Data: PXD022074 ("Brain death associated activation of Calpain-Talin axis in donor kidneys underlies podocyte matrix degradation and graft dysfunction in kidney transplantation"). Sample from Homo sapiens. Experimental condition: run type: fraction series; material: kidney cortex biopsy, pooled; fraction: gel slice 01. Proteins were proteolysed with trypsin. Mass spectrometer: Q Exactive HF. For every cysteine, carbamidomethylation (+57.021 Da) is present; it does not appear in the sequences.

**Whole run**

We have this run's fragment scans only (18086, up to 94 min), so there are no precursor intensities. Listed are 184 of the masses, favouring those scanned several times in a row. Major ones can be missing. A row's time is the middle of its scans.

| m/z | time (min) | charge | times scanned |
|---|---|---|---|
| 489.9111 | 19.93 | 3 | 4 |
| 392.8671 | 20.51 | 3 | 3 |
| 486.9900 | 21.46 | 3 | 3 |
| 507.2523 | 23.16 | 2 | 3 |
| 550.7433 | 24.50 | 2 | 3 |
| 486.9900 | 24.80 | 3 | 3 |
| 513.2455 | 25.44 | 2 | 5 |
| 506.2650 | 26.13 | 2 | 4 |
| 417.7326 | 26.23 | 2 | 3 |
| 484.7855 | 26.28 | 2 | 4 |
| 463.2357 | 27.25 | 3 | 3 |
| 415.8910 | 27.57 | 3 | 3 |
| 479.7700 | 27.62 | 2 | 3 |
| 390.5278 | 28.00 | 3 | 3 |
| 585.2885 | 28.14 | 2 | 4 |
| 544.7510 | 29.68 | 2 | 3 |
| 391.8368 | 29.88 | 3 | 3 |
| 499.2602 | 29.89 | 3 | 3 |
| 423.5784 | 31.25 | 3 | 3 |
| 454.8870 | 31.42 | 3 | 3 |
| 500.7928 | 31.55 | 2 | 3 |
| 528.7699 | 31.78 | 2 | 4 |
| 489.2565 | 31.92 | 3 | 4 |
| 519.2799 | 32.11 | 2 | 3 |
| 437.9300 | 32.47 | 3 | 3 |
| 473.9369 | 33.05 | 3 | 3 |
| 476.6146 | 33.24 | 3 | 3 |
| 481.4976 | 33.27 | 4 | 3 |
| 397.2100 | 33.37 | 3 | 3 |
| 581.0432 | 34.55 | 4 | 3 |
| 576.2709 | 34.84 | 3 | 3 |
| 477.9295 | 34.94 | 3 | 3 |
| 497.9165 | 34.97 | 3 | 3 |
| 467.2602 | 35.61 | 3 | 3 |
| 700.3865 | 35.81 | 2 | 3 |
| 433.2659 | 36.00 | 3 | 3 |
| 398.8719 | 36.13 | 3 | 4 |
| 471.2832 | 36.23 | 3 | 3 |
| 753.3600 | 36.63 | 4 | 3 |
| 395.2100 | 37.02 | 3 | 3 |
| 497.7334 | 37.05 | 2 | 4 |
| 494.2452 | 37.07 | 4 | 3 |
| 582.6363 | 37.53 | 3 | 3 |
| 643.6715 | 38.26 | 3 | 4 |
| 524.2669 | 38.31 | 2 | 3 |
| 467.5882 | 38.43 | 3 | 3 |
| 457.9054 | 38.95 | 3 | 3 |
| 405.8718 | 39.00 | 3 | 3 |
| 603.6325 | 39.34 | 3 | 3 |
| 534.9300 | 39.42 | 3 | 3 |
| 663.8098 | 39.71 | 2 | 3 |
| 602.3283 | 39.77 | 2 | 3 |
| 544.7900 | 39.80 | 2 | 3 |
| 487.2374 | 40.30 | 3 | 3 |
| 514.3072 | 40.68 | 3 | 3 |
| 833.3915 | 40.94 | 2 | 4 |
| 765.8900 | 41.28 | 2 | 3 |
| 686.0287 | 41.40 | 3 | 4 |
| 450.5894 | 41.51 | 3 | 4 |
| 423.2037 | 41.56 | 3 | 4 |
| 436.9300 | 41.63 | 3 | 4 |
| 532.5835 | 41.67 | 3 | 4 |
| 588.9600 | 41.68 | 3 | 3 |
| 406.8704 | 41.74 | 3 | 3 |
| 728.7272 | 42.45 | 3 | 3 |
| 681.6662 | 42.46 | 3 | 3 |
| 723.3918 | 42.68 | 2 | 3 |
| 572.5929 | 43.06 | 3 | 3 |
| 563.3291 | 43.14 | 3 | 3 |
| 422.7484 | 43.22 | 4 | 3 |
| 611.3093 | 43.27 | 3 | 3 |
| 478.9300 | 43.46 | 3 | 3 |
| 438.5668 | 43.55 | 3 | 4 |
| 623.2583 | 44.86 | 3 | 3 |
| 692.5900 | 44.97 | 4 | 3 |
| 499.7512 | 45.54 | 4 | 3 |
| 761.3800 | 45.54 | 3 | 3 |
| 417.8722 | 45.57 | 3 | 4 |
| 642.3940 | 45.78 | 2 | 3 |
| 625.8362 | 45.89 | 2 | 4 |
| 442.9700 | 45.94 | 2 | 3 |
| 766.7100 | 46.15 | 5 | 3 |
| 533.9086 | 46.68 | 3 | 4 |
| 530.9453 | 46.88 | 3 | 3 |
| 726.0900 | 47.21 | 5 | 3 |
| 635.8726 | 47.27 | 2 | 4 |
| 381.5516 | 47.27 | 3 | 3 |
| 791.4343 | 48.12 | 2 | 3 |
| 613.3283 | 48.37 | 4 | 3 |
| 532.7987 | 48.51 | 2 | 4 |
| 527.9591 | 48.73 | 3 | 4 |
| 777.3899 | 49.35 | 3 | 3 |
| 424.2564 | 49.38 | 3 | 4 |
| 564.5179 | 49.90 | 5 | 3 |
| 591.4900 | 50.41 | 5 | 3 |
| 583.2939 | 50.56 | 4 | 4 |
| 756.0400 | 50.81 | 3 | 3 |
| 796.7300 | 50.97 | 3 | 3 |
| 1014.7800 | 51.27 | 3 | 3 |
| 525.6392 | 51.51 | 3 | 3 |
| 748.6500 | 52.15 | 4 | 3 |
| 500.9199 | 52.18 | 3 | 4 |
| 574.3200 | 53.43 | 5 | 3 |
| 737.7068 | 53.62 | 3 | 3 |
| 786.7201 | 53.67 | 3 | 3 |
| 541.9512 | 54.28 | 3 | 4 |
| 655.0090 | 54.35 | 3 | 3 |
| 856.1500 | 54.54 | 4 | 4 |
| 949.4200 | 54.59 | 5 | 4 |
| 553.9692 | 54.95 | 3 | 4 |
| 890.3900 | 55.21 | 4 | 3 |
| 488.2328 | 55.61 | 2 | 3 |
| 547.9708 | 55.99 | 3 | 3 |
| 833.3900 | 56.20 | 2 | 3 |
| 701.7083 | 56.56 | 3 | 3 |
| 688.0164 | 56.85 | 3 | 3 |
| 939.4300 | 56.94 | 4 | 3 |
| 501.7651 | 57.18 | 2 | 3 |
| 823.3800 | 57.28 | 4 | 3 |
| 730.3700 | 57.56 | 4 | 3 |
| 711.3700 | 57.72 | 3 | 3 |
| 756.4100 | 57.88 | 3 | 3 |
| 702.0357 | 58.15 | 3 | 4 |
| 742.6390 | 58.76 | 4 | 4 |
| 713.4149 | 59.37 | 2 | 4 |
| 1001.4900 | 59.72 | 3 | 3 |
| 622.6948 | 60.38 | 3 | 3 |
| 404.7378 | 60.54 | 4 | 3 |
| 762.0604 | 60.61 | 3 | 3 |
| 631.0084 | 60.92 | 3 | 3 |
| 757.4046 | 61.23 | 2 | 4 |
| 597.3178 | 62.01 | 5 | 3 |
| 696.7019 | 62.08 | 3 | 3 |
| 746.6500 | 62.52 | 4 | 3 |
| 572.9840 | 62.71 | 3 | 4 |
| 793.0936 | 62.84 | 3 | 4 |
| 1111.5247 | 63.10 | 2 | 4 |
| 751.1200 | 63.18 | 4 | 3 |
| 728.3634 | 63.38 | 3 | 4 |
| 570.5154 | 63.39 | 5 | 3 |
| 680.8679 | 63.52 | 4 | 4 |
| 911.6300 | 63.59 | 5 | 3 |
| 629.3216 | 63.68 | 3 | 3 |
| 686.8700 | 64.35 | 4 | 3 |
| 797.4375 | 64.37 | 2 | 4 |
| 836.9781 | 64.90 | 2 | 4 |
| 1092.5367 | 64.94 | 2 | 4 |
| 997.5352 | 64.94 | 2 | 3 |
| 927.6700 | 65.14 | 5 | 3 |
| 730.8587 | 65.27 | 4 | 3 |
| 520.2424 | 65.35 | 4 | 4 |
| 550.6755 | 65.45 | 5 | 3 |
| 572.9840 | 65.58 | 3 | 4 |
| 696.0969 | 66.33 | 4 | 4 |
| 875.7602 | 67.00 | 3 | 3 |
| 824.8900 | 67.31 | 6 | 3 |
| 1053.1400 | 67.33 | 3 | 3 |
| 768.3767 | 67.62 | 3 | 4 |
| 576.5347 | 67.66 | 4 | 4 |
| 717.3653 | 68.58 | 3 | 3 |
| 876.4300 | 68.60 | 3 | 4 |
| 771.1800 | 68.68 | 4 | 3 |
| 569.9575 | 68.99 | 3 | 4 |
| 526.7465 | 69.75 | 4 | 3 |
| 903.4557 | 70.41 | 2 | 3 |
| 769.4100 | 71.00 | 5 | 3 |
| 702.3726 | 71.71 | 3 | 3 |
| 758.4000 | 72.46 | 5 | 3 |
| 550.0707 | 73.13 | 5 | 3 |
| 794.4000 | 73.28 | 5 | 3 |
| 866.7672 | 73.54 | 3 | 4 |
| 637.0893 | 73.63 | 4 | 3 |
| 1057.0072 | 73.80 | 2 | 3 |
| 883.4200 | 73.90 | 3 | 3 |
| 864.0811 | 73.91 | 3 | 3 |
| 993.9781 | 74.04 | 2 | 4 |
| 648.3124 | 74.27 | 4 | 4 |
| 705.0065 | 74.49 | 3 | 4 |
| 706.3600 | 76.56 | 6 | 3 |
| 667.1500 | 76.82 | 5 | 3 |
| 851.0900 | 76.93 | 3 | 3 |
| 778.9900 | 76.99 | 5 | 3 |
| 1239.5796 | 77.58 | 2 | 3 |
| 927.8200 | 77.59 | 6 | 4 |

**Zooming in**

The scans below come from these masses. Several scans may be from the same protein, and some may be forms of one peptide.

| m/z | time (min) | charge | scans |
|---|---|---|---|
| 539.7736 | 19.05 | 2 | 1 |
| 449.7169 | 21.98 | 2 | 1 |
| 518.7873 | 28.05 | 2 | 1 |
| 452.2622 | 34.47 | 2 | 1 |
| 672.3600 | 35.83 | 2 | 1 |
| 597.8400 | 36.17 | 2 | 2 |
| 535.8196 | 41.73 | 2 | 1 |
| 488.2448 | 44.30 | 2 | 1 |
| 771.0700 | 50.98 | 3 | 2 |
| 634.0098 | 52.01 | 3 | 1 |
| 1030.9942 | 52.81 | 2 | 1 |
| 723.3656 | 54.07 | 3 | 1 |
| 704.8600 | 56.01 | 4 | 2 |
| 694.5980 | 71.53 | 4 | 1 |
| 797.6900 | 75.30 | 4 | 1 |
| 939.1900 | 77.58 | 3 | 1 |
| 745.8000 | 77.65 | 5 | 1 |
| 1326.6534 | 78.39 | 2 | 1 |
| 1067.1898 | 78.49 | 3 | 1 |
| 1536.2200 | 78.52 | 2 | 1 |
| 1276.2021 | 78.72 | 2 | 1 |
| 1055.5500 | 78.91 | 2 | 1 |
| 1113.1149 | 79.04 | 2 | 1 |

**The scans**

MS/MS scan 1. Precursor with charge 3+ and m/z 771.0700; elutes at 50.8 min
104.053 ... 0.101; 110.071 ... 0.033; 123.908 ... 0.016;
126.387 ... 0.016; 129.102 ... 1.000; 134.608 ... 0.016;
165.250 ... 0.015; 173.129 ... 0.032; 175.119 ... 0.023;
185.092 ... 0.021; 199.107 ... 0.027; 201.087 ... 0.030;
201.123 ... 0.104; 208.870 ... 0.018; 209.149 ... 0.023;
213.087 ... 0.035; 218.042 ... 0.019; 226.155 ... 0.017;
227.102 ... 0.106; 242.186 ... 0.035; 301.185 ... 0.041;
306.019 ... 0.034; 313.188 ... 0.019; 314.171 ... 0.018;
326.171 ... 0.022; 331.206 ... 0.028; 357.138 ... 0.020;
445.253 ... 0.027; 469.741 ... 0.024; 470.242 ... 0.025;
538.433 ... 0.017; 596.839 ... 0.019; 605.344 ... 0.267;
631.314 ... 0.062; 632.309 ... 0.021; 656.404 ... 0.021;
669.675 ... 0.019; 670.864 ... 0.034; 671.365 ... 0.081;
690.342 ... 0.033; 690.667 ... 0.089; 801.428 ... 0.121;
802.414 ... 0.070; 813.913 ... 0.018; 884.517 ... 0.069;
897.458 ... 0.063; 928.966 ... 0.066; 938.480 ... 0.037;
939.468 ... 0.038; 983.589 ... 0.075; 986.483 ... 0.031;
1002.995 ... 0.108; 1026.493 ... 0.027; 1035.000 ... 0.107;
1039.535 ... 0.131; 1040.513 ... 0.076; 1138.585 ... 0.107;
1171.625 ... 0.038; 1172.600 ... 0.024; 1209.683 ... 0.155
Possible identities: not identified
Some peaks fit a peptide that may have been co-isolated: IKPDGSSLM[Oxidation]NIVTHGIGENGVR, charge 3, m/z 770.74; its peaks: y1 175.12, b2 242.19, y3 331.21, y4 445.25, y6 631.31, y9 938.48, y10 1039.54, b11 1172.60

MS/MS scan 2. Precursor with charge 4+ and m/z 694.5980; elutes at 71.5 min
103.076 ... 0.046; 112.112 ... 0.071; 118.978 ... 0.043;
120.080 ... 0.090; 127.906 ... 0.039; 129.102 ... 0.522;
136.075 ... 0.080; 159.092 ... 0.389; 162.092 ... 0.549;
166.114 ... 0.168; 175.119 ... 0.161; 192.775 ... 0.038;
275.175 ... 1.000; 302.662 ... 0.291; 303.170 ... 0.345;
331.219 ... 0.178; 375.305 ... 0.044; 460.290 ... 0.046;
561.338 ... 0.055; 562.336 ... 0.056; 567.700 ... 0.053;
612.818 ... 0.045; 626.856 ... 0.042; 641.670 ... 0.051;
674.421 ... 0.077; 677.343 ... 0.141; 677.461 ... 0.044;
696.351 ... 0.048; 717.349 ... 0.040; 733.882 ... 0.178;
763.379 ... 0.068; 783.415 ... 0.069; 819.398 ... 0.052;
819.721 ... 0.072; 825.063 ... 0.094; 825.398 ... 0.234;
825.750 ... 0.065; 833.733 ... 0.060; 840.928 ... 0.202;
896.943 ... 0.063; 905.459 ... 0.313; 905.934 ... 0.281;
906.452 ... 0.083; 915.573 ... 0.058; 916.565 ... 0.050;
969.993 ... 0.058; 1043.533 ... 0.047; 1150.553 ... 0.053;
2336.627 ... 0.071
Possible identities:
1) MQVTMSLSSLVGTSQNFNEEFLRR with an M+1 precursor [0.30]
Source protein: Dedicator of cytokinesis protein 7 (DOCK7, Q96N67), if the peptide is right
Ions assigned:
- immonium F, 120.08
- y2++, 166.11
- y1, 175.12
- y2, 331.22
- y9++, 612.82
- y15-NH3++, 896.94
- y15++, 905.46

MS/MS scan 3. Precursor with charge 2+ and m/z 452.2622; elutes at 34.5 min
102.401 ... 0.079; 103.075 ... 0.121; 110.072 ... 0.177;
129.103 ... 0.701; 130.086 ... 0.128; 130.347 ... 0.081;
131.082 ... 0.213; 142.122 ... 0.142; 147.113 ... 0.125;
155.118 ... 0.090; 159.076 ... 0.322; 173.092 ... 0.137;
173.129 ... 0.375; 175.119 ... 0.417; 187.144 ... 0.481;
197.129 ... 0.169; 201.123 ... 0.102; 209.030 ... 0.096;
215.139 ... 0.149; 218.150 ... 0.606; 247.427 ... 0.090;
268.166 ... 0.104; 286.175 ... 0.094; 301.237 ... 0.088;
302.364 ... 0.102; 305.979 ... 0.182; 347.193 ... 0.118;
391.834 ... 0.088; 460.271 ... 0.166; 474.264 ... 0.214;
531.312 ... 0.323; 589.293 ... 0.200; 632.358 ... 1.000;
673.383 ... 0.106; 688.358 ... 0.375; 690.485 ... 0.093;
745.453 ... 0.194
Possible identities:
1) ASITALEAK [0.98]
Source protein: Myosin-9 (MYH9, P35579)
Ions assigned:
- y1-H2O, 129.10
- y1-NH3, 130.09
- a2, 131.08
- y1, 147.11
- b2, 159.08
- y2-NH3, 201.12
- y2, 218.15
- int ITA-H2O, 268.17
- int ITA, 286.18
- y3, 347.19
- y4, 460.27
- y5, 531.31
- y6, 632.36
- y7, 745.45

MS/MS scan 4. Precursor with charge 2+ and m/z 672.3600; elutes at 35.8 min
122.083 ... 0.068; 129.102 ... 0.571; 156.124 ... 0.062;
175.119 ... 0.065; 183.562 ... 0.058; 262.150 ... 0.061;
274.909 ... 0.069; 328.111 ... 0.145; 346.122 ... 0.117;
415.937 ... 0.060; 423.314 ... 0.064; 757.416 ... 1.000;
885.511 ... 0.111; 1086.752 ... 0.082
Possible identities:
1) ESELKPLVGESR [0.90]
Source protein: Intermembrane lipid transfer protein VPS13C (VPS13C, Q709C8)
Ions assigned:
- y1, 175.12
- y2, 262.15
- b3-H2O, 328.11
- b3, 346.12
- y7, 757.42
- y8, 885.51

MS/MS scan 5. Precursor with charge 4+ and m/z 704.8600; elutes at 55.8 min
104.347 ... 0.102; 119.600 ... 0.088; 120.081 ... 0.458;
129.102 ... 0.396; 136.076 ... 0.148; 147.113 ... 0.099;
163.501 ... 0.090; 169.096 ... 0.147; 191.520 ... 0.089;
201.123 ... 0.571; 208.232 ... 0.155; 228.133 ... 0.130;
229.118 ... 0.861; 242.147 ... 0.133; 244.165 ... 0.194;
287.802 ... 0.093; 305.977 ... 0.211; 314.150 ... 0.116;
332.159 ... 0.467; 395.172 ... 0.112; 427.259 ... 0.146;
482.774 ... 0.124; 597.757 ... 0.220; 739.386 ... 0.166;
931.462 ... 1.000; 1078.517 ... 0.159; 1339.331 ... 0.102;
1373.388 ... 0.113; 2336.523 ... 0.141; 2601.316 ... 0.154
Possible identities: unassigned

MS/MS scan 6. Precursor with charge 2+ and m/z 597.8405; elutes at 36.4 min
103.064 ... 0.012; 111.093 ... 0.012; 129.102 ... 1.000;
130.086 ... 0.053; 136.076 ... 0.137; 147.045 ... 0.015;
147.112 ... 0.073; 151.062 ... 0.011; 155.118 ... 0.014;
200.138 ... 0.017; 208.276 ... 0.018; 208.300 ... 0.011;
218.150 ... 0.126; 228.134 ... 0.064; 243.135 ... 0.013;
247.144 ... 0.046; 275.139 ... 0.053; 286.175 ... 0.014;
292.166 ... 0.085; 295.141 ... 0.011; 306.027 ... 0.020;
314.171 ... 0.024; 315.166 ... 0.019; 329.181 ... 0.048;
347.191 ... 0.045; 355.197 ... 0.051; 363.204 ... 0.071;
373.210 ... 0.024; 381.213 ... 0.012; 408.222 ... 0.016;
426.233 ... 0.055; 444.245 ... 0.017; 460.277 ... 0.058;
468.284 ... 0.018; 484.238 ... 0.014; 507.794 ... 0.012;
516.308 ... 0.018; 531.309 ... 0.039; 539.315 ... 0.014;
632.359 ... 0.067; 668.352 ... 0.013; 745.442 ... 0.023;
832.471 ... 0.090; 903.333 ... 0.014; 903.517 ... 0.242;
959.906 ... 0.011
Against scan 3, this peptide measures about 291.16 Da heavier. The peaks in common include scan 3's y1, y2, y3, y4, y5, y6 and y7.
Possible identities:
1) YKASITALEAK [0.99]
Source protein: Myosin-9 (MYH9, P35579)
Ions assigned:
- y1-H2O, 129.10
- y1-NH3, 130.09
- immonium Y, 136.08
- y1, 147.11
- y2-H2O, 200.14
- y2, 218.15
- int LE, 243.14
- b2-NH3, 275.14
- int ITA, 286.18
- b2, 292.17
- int ALE, 314.17
- y3-H2O, 329.18
- y3, 347.19
- b3, 363.20
- int ASIT, 373.21
- y8-NH3++, 408.22
- y4, 460.28
- y10-NH3++, 507.79
- y10++, 516.31
- y5, 531.31
- y6, 632.36
- y7, 745.44
- y8, 832.47
- y9, 903.52

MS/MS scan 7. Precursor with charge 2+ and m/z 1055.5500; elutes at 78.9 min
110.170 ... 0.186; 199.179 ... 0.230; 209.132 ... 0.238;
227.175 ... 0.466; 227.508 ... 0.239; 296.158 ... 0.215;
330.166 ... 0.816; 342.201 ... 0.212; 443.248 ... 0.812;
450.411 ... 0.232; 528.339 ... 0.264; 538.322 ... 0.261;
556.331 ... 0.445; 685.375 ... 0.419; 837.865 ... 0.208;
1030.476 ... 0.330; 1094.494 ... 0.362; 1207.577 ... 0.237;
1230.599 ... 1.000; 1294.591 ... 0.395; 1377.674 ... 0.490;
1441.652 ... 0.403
Possible identities:
1) LLTDLLFSIETDIQM[Oxidation]WR [0.90]
Source protein: Lipopolysaccharide-responsive and beige-like anchor protein (LRBA, P50851)
Ions assigned:
- a2, 199.18
- b2, 227.18
- int LTD, 330.17
- int DLL, 342.20
- b4, 443.25
- a5, 528.34
- b5-H2O, 538.32
- b5, 556.33
- y5-CH4SO, 685.38
- y8, 1094.49
- y9, 1207.58
- y10-CH4SO, 1230.60
- y10, 1294.59
- y11-CH4SO, 1377.67
- y11, 1441.65

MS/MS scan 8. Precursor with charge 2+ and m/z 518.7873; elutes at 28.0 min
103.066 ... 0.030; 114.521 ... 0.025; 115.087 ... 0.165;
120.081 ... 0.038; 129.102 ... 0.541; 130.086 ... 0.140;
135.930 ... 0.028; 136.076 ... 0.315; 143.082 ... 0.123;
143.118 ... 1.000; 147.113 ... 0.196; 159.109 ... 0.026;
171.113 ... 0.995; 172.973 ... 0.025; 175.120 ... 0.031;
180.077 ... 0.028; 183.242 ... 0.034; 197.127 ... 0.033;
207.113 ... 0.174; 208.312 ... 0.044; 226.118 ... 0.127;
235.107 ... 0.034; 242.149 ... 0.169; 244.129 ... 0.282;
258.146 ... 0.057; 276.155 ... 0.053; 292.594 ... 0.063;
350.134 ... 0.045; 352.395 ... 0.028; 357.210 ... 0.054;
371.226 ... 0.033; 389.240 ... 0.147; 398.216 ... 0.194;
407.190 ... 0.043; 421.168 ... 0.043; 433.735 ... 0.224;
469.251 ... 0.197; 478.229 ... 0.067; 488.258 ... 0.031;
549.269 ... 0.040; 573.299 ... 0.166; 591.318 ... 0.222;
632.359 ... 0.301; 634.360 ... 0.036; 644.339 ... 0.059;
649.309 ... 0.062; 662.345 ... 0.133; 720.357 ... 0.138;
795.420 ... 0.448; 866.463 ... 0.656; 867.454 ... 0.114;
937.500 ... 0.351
Possible identities:
1) VAAYDKLEK [0.99]
Source protein: Myosin-9 (MYH9, P35579)
Ions assigned:
- int AA-CO, 115.09
- y1-H2O, 129.10
- y1-NH3, 130.09
- immonium Y, 136.08
- int AA, 143.08
- a2, 143.12
- y1, 147.11
- b2, 171.11
- int AY-CO, 207.11
- int AY, 235.11
- b3, 242.15
- int DK, 244.13
- y2-H2O, 258.15
- y2, 276.16
- int AYD, 350.13
- int DKL, 357.21
- y3-H2O, 371.23
- y3, 389.24
- y6++, 398.22
- int YDK, 407.19
- int AAYD, 421.17
- y7++, 433.74
- y8++, 469.25
- int AYDK, 478.23
- y5, 632.36
- y6, 795.42
- y7, 866.46
- y8, 937.50

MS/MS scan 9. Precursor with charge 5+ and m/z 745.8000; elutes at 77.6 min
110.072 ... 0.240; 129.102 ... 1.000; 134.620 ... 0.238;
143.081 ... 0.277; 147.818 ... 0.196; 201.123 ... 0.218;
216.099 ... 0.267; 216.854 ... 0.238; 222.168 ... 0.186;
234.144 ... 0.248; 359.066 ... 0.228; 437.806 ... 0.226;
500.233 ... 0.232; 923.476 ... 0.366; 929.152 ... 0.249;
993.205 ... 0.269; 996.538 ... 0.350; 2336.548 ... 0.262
Possible identities:
1) AAEDLLSQIQENYQKPLEELEVLKEAASHVLSK with an M+2 precursor [0.50]
Source protein: Laminin subunit alpha-1 (LAMA1, P25391), if the peptide is right
Ions assigned:
- immonium H, 110.07
- y1-H2O, 129.10
- b2, 143.08
- y2, 234.14
- b5, 500.23
- b9-H2O, 923.48
- y18++, 996.54

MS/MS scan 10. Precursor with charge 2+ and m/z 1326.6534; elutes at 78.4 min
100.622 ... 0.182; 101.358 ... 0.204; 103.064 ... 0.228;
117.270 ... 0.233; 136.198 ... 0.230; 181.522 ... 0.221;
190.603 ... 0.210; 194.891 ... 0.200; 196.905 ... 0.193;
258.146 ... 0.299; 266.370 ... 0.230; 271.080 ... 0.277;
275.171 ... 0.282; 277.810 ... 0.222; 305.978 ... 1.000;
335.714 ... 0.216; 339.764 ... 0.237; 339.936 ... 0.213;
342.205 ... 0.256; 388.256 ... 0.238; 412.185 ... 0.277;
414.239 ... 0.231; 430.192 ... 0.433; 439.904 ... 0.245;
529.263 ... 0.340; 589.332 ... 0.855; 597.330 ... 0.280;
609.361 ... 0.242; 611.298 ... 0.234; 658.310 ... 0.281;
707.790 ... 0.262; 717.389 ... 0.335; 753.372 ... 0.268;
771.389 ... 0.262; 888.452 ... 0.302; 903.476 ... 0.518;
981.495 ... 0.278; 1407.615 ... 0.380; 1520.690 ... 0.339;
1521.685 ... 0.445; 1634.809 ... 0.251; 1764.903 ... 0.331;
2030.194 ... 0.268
Possible identities:
1) SSSSVVELVMLLCSQEWQNSIQK [0.90]
Source protein: Lipopolysaccharide-responsive and beige-like anchor protein (LRBA, P50851)
Ions assigned:
- y2-NH3, 258.15
- y2, 275.17
- int VEL, 342.21
- y3, 388.26
- b5-H2O, 430.19
- b6-H2O, 529.26
- y5, 589.33
- b7-H2O, 658.31
- y6, 717.39
- b8-H2O, 771.39
- b9, 888.45
- y7, 903.48
- y11, 1407.62
- y12, 1520.69
- y12 13C, 1521.69

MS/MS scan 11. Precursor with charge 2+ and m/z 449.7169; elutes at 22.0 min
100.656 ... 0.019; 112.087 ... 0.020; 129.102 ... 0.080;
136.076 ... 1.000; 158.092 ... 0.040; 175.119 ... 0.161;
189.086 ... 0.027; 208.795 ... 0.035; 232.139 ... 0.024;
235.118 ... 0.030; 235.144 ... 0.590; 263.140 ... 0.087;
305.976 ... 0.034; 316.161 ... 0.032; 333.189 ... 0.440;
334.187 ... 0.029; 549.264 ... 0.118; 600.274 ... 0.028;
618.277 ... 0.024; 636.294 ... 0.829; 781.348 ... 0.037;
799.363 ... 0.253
Possible identities:
1) VYSTDTGR [0.99]
Source protein: Lipopolysaccharide-responsive and beige-like anchor protein (LRBA, P50851)
Ions assigned:
- immonium R-NH3, 112.09
- immonium Y, 136.08
- y1-NH3, 158.09
- y1, 175.12
- int ST, 189.09
- y2, 232.14
- a2, 235.14
- b2, 263.14
- y3-NH3, 316.16
- y3, 333.19
- y5, 549.26
- y6-H2O, 618.28
- y6, 636.29
- y7-H2O, 781.35
- y7, 799.36

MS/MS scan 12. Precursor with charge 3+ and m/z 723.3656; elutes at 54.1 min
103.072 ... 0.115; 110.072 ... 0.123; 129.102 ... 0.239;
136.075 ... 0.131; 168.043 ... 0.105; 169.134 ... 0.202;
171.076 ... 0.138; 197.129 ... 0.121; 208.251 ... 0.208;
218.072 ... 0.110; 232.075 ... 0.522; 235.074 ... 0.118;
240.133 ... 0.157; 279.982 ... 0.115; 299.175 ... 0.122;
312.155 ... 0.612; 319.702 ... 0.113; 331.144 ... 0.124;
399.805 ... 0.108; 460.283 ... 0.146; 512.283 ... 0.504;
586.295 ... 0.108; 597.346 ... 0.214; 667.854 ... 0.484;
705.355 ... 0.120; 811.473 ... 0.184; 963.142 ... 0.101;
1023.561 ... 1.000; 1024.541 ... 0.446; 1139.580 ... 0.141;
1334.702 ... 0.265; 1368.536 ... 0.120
Possible identities:
1) ACVSM[Oxidation]LGVPVDPDTLHATLR [0.90]
Source protein: E3 ubiquitin-protein ligase HUWE1 (HUWE1, Q7Z6Z7)
Ions assigned:
- immonium H, 110.07
- int VP-CO, 169.13
- int VP, 197.13
- b2, 232.08
- int SM[Oxidation], 235.07
- y5++, 299.18
- int PVD, 312.16
- b3, 331.14
- y4, 460.28
- y9++, 512.28
- y5, 597.35
- y12++, 667.85
- y7, 811.47
- y9, 1023.56
- y12, 1334.70

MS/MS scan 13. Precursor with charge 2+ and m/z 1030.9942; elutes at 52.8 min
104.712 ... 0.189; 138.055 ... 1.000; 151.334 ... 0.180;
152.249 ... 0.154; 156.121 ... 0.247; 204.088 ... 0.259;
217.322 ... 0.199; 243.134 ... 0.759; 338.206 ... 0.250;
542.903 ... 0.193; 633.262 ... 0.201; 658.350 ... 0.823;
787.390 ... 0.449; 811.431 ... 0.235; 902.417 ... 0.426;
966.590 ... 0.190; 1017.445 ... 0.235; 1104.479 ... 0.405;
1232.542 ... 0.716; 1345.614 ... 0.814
Possible identities:
1) ELLSSWLQSDDEPEKER [0.99]
Source protein: Inter-alpha-trypsin inhibitor heavy chain H5 (ITIH5, Q86UX2)
Ions assigned:
- b2, 243.13
- b3-H2O, 338.21
- y5, 658.35
- y6, 787.39
- b7-H2O, 811.43
- y7, 902.42
- y8, 1017.45
- y9, 1104.48
- y10, 1232.54
- y11, 1345.61

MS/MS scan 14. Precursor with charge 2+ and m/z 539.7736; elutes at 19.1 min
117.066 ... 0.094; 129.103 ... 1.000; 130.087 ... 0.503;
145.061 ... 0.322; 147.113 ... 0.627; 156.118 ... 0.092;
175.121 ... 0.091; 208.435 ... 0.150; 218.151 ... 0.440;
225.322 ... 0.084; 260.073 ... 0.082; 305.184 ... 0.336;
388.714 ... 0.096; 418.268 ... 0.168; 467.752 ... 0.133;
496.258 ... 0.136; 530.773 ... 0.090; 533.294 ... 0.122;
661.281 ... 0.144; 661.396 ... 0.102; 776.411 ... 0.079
Possible identities:
1) SGGTDKDISAK [0.99]
Source protein: Dystonin (DST, Q03001)
Ions assigned:
- a2, 117.07
- y1-H2O, 129.10
- y1-NH3, 130.09
- b2, 145.06
- y1, 147.11
- y2, 218.15
- y3, 305.18
- y7++, 388.71
- y4, 418.27
- y9++, 467.75
- y10++, 496.26
- p-H2O++, 530.77
- y5, 533.29
- b7, 661.28
- y6, 661.40
- y7, 776.41

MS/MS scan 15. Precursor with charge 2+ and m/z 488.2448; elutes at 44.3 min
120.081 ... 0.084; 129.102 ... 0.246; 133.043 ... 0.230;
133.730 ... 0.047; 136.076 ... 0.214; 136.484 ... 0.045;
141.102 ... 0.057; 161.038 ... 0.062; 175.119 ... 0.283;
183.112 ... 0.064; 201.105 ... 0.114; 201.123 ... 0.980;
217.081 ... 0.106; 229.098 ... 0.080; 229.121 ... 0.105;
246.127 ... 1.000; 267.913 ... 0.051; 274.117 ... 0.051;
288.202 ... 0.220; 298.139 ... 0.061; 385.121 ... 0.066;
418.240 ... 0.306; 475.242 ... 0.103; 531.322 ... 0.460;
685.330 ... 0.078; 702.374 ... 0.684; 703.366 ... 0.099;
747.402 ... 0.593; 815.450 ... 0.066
Possible identities:
1) CININWR [0.70]
Ions assigned:
- a1, 133.04
- y1, 175.12
- a2, 246.13
- b2, 274.12
- y3, 475.24
- y5-NH3, 685.33
- y5, 702.37
- y6, 815.45

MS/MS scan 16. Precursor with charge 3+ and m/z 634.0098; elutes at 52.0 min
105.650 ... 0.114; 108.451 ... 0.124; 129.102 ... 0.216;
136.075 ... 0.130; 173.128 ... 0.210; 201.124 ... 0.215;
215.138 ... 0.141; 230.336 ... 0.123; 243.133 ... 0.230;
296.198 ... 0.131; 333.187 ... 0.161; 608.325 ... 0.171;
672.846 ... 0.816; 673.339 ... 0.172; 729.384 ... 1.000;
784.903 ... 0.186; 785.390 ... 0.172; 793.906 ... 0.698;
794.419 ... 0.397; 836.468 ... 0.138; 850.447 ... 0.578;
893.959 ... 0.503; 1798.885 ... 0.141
Possible identities:
1) LSLEIEQLELQRDSAR [0.90]
Source protein: C4b-binding protein alpha chain (C4BPA, P04003)
Ions assigned:
- a2, 173.13
- b2, 201.12
- int LE-CO, 215.14
- int LE, 243.13
- b3-H2O, 296.20
- y3, 333.19
- y10++, 608.33
- y11++, 672.85
- y12++, 729.38
- y13-H2O++, 784.90
- y13-NH3++, 785.39
- y13++, 793.91
- y14++, 850.45
- y15++, 893.96

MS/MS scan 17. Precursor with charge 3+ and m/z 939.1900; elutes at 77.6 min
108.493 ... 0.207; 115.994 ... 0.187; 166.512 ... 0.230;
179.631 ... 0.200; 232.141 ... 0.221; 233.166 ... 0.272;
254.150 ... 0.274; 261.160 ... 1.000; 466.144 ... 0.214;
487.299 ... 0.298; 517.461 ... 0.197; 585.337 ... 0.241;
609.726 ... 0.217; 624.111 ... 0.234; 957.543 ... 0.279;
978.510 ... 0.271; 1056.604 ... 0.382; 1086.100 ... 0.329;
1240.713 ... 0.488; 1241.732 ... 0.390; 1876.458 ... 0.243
Possible identities:
1) LFLASLAAAGSGTDAQVALVNEVKAALGR with an M+2 precursor [0.90]
Source protein: E3 ubiquitin-protein ligase HUWE1 (HUWE1, Q7Z6Z7)
Ions assigned:
- y2, 232.14
- a2, 233.17
- b2, 261.16
- y5, 487.30
- y9, 957.54
- y20++, 978.51
- y10, 1056.60
- y12, 1240.71

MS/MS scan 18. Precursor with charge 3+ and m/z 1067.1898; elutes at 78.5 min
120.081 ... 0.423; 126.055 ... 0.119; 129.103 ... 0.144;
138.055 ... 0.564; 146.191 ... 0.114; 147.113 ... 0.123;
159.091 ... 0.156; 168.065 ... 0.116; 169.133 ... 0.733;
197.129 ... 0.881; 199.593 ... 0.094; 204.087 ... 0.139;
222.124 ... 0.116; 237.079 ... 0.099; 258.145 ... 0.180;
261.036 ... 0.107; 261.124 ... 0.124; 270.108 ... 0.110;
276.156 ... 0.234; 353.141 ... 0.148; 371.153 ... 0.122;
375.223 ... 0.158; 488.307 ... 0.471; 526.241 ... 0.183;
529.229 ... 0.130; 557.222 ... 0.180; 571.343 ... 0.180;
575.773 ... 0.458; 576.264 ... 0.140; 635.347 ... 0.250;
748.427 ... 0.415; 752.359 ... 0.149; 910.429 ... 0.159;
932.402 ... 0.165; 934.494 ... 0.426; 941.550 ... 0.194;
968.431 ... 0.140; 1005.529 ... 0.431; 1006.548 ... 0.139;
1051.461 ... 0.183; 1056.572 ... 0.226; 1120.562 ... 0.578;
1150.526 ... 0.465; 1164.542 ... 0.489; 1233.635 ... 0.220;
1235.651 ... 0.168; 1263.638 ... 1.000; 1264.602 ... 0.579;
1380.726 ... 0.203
Possible identities:
1) VPVSEGLEHSDLPDGTGEFLDAWLM[Oxidation]LVEK [0.99]
Source protein: E3 ubiquitin-protein ligase HUWE1 (HUWE1, Q7Z6Z7)
Ions assigned:
- immonium F, 120.08
- y1-H2O, 129.10
- y1, 147.11
- immonium W, 159.09
- a2, 169.13
- b2, 197.13
- y2-H2O, 258.15
- int LM[Oxidation], 261.12
- int PDG, 270.11
- y2, 276.16
- y3, 375.22
- y4, 488.31
- int PDGTGE, 557.22
- y5-CH4SO, 571.34
- b11++, 575.77
- y5, 635.35
- y6, 748.43
- b18++, 910.43
- y7, 934.49
- y8-CH4SO, 941.55
- y8, 1005.53
- y9-CH4SO, 1056.57
- y9, 1120.56
- b11, 1150.53
- y10, 1233.64
- b12, 1263.64
- y11, 1380.73

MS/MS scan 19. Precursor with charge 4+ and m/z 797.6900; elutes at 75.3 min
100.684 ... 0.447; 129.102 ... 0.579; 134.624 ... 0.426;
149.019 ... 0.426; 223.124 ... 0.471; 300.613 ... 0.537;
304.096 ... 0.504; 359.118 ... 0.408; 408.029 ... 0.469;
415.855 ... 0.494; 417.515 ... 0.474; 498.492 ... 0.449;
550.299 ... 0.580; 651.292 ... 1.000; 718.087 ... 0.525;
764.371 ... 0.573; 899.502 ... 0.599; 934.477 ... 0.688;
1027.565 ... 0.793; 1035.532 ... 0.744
Possible identities: no confident match

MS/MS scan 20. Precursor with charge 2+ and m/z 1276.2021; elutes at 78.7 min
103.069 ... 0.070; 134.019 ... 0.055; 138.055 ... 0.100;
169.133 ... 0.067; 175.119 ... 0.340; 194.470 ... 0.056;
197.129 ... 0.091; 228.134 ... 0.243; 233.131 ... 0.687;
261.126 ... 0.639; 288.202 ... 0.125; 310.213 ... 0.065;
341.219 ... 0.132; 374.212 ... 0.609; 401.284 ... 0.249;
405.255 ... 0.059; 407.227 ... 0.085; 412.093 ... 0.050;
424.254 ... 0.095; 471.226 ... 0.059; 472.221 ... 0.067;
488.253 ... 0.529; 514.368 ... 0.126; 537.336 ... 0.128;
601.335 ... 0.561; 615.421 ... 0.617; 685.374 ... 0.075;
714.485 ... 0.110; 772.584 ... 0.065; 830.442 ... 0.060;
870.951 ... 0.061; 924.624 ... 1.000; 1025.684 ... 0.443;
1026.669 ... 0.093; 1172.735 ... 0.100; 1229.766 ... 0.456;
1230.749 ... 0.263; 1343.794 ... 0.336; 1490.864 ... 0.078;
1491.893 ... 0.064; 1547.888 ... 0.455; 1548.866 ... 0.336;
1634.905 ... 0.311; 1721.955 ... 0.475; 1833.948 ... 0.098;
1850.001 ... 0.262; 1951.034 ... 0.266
Possible identities:
1) M[Oxidation]ILNLTQSSGFNGFTPLVTLLLR [0.99]
Source protein: E3 ubiquitin-protein ligase HUWE1 (HUWE1, Q7Z6Z7)
Ions assigned:
- y1, 175.12
- b2-CH4SO, 197.13
- int LN, 228.13
- a2, 233.13
- b2, 261.13
- y2, 288.20
- b3-CH4SO, 310.21
- int ILN, 341.22
- b3, 374.21
- y3, 401.28
- b4-CH4SO, 424.25
- b4-NH3, 471.23
- b4, 488.25
- y4, 514.37
- b5-CH4SO, 537.34
- b5, 601.34
- y5, 615.42
- y6, 714.49
- b7, 830.44
- y8, 924.62
- y9, 1025.68
- y10, 1172.74
- y11, 1229.77
- y12, 1343.79
- y13, 1490.86
- y14, 1547.89
- y15, 1634.91
- y16, 1721.96
- y17, 1850.00
- y18, 1951.03

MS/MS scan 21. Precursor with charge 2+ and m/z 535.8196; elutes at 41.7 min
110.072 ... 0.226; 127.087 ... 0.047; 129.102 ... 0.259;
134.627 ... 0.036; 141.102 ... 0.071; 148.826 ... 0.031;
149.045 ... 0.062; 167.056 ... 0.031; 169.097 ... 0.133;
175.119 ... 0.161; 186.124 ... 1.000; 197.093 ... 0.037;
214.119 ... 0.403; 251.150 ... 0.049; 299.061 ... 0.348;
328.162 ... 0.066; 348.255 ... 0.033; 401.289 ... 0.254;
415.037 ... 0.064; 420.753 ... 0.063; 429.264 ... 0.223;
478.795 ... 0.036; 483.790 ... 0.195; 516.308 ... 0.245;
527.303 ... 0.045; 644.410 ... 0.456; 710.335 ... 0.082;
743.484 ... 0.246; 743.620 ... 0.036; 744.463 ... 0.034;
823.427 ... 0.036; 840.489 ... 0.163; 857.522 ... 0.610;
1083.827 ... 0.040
Possible identities:
1) NVNVKDILR [0.99]
Source protein: Lipopolysaccharide-responsive and beige-like anchor protein (LRBA, P50851)
Ions assigned:
- y1, 175.12
- a2, 186.12
- b2-NH3, 197.09
- b2, 214.12
- b3, 328.16
- y3, 401.29
- y7-NH3++, 420.75
- y7++, 429.26
- y8++, 478.80
- p-NH3++, 527.30
- y5, 644.41
- y6, 743.48
- y7-NH3, 840.49
- y7, 857.52

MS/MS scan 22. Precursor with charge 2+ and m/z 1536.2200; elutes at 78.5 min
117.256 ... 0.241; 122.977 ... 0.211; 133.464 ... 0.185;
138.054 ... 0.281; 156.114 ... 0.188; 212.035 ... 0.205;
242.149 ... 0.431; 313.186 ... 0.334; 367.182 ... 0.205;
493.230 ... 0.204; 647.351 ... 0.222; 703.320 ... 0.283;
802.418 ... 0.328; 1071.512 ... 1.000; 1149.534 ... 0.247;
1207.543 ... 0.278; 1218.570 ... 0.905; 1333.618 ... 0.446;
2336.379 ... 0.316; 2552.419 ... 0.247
Possible identities:
1) LQAVMCIISTIMESCPSTSSFYSSATAK with an M+1 precursor [0.60]
Source protein: E3 ubiquitin-protein ligase HUWE1 (HUWE1, Q7Z6Z7), if the peptide is right
Ions assigned:
- b2, 242.15
- b3, 313.19
- b6, 703.32
- y11, 1149.53
- y12-H2O, 1218.57
- y13, 1333.62

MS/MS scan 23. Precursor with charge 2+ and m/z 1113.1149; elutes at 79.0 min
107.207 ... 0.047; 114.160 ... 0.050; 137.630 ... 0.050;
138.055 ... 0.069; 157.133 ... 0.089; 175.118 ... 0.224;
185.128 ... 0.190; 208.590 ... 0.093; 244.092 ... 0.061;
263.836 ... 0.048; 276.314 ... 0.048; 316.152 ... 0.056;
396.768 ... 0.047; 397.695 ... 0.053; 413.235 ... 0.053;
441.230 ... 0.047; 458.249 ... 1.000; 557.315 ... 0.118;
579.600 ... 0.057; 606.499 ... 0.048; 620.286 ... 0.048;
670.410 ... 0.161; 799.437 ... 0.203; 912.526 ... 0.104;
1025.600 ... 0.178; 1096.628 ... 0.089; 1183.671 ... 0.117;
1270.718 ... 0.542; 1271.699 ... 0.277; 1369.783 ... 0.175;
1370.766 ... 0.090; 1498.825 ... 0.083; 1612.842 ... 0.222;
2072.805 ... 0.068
Possible identities:
1) ALLDSLNEVSSALLELVPWR [0.99]
Source protein: Dystonin (DST, Q03001)
Ions assigned:
- a2, 157.13
- y1, 175.12
- b2, 185.13
- int NE, 244.09
- int LDS, 316.15
- b4, 413.24
- y3-NH3, 441.23
- y3, 458.25
- y4, 557.32
- y5, 670.41
- y6, 799.44
- y7, 912.53
- y8, 1025.60
- y10, 1183.67
- y11, 1270.72
- y12, 1369.78
- y13, 1498.83
- y14, 1612.84

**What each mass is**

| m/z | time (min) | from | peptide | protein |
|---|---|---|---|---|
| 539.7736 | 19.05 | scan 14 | SGGTDKDISAK | DST |
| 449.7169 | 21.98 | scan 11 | VYSTDTGR | LRBA |
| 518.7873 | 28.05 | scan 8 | VAAYDKLEK | MYH9 |
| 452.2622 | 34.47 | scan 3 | ASITALEAK | MYH9 |
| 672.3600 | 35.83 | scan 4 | ESELKPLVGESR | VPS13C |
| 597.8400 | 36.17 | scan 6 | YKASITALEAK | MYH9 |
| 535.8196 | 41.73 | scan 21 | NVNVKDILR | LRBA |
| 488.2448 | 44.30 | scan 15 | CININWR (uncertain) | - |
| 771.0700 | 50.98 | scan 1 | not assigned | - |
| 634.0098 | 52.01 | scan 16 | LSLEIEQLELQRDSAR | C4BPA |
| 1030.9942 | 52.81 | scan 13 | ELLSSWLQSDDEPEKER | ITIH5 |
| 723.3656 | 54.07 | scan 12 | ACVSM[Oxidation]LGVPVDPDTLHATLR | HUWE1 |
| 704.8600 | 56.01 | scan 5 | not assigned | - |
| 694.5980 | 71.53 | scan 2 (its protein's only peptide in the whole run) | MQVTMSLSSLVGTSQNFNEEFLRR with an M+1 precursor (only a guess) | DOCK7, if the peptide is right (rests on one peptide) |
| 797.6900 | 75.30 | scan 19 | not assigned | - |
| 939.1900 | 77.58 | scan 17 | LFLASLAAAGSGTDAQVALVNEVKAALGR with an M+2 precursor | HUWE1 |
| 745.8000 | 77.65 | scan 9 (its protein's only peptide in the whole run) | AAEDLLSQIQENYQKPLEELEVLKEAASHVLSK with an M+2 precursor (uncertain) | LAMA1, if the peptide is right (rests on one peptide) |
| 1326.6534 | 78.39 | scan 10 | SSSSVVELVMLLCSQEWQNSIQK | LRBA |
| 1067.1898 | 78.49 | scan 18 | VPVSEGLEHSDLPDGTGEFLDAWLM[Oxidation]LVEK | HUWE1 |
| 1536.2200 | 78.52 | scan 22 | LQAVMCIISTIMESCPSTSSFYSSATAK with an M+1 precursor (uncertain) | HUWE1, if the peptide is right |
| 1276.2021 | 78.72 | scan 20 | M[Oxidation]ILNLTQSSGFNGFTPLVTLLLR | HUWE1 |
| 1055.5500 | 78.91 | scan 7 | LLTDLLFSIETDIQM[Oxidation]WR | LRBA |
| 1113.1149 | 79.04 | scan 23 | ALLDSLNEVSSALLELVPWR | DST |

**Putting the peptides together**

- Scans 3, 6 and 8: 3 peptides of Myosin-9 (MYH9, P35579). These scans cover residues 1405-1413 and 1805-1815 of its 1960 residues.
- Scans 7, 10, 11 and 21: 4 peptides of Lipopolysaccharide-responsive and beige-like anchor protein (LRBA, P50851). These scans cover residues 1318-1334, 1675-1683, 1846-1868 and 2622-2629 of its 2863 residues.
- Scans 12, 17, 18 and 20: 4 peptides of E3 ubiquitin-protein ligase HUWE1 (HUWE1, Q7Z6Z7). These scans cover residues 1180-1208, 1761-1780, 1803-1825 and 2134-2162 of its 4374 residues. Scan 22 may belong here too.
- Scans 14 and 23: 2 peptides of Dystonin (DST, Q03001). These scans cover residues 5774-5793 and 6116-6126 of its 7570 residues.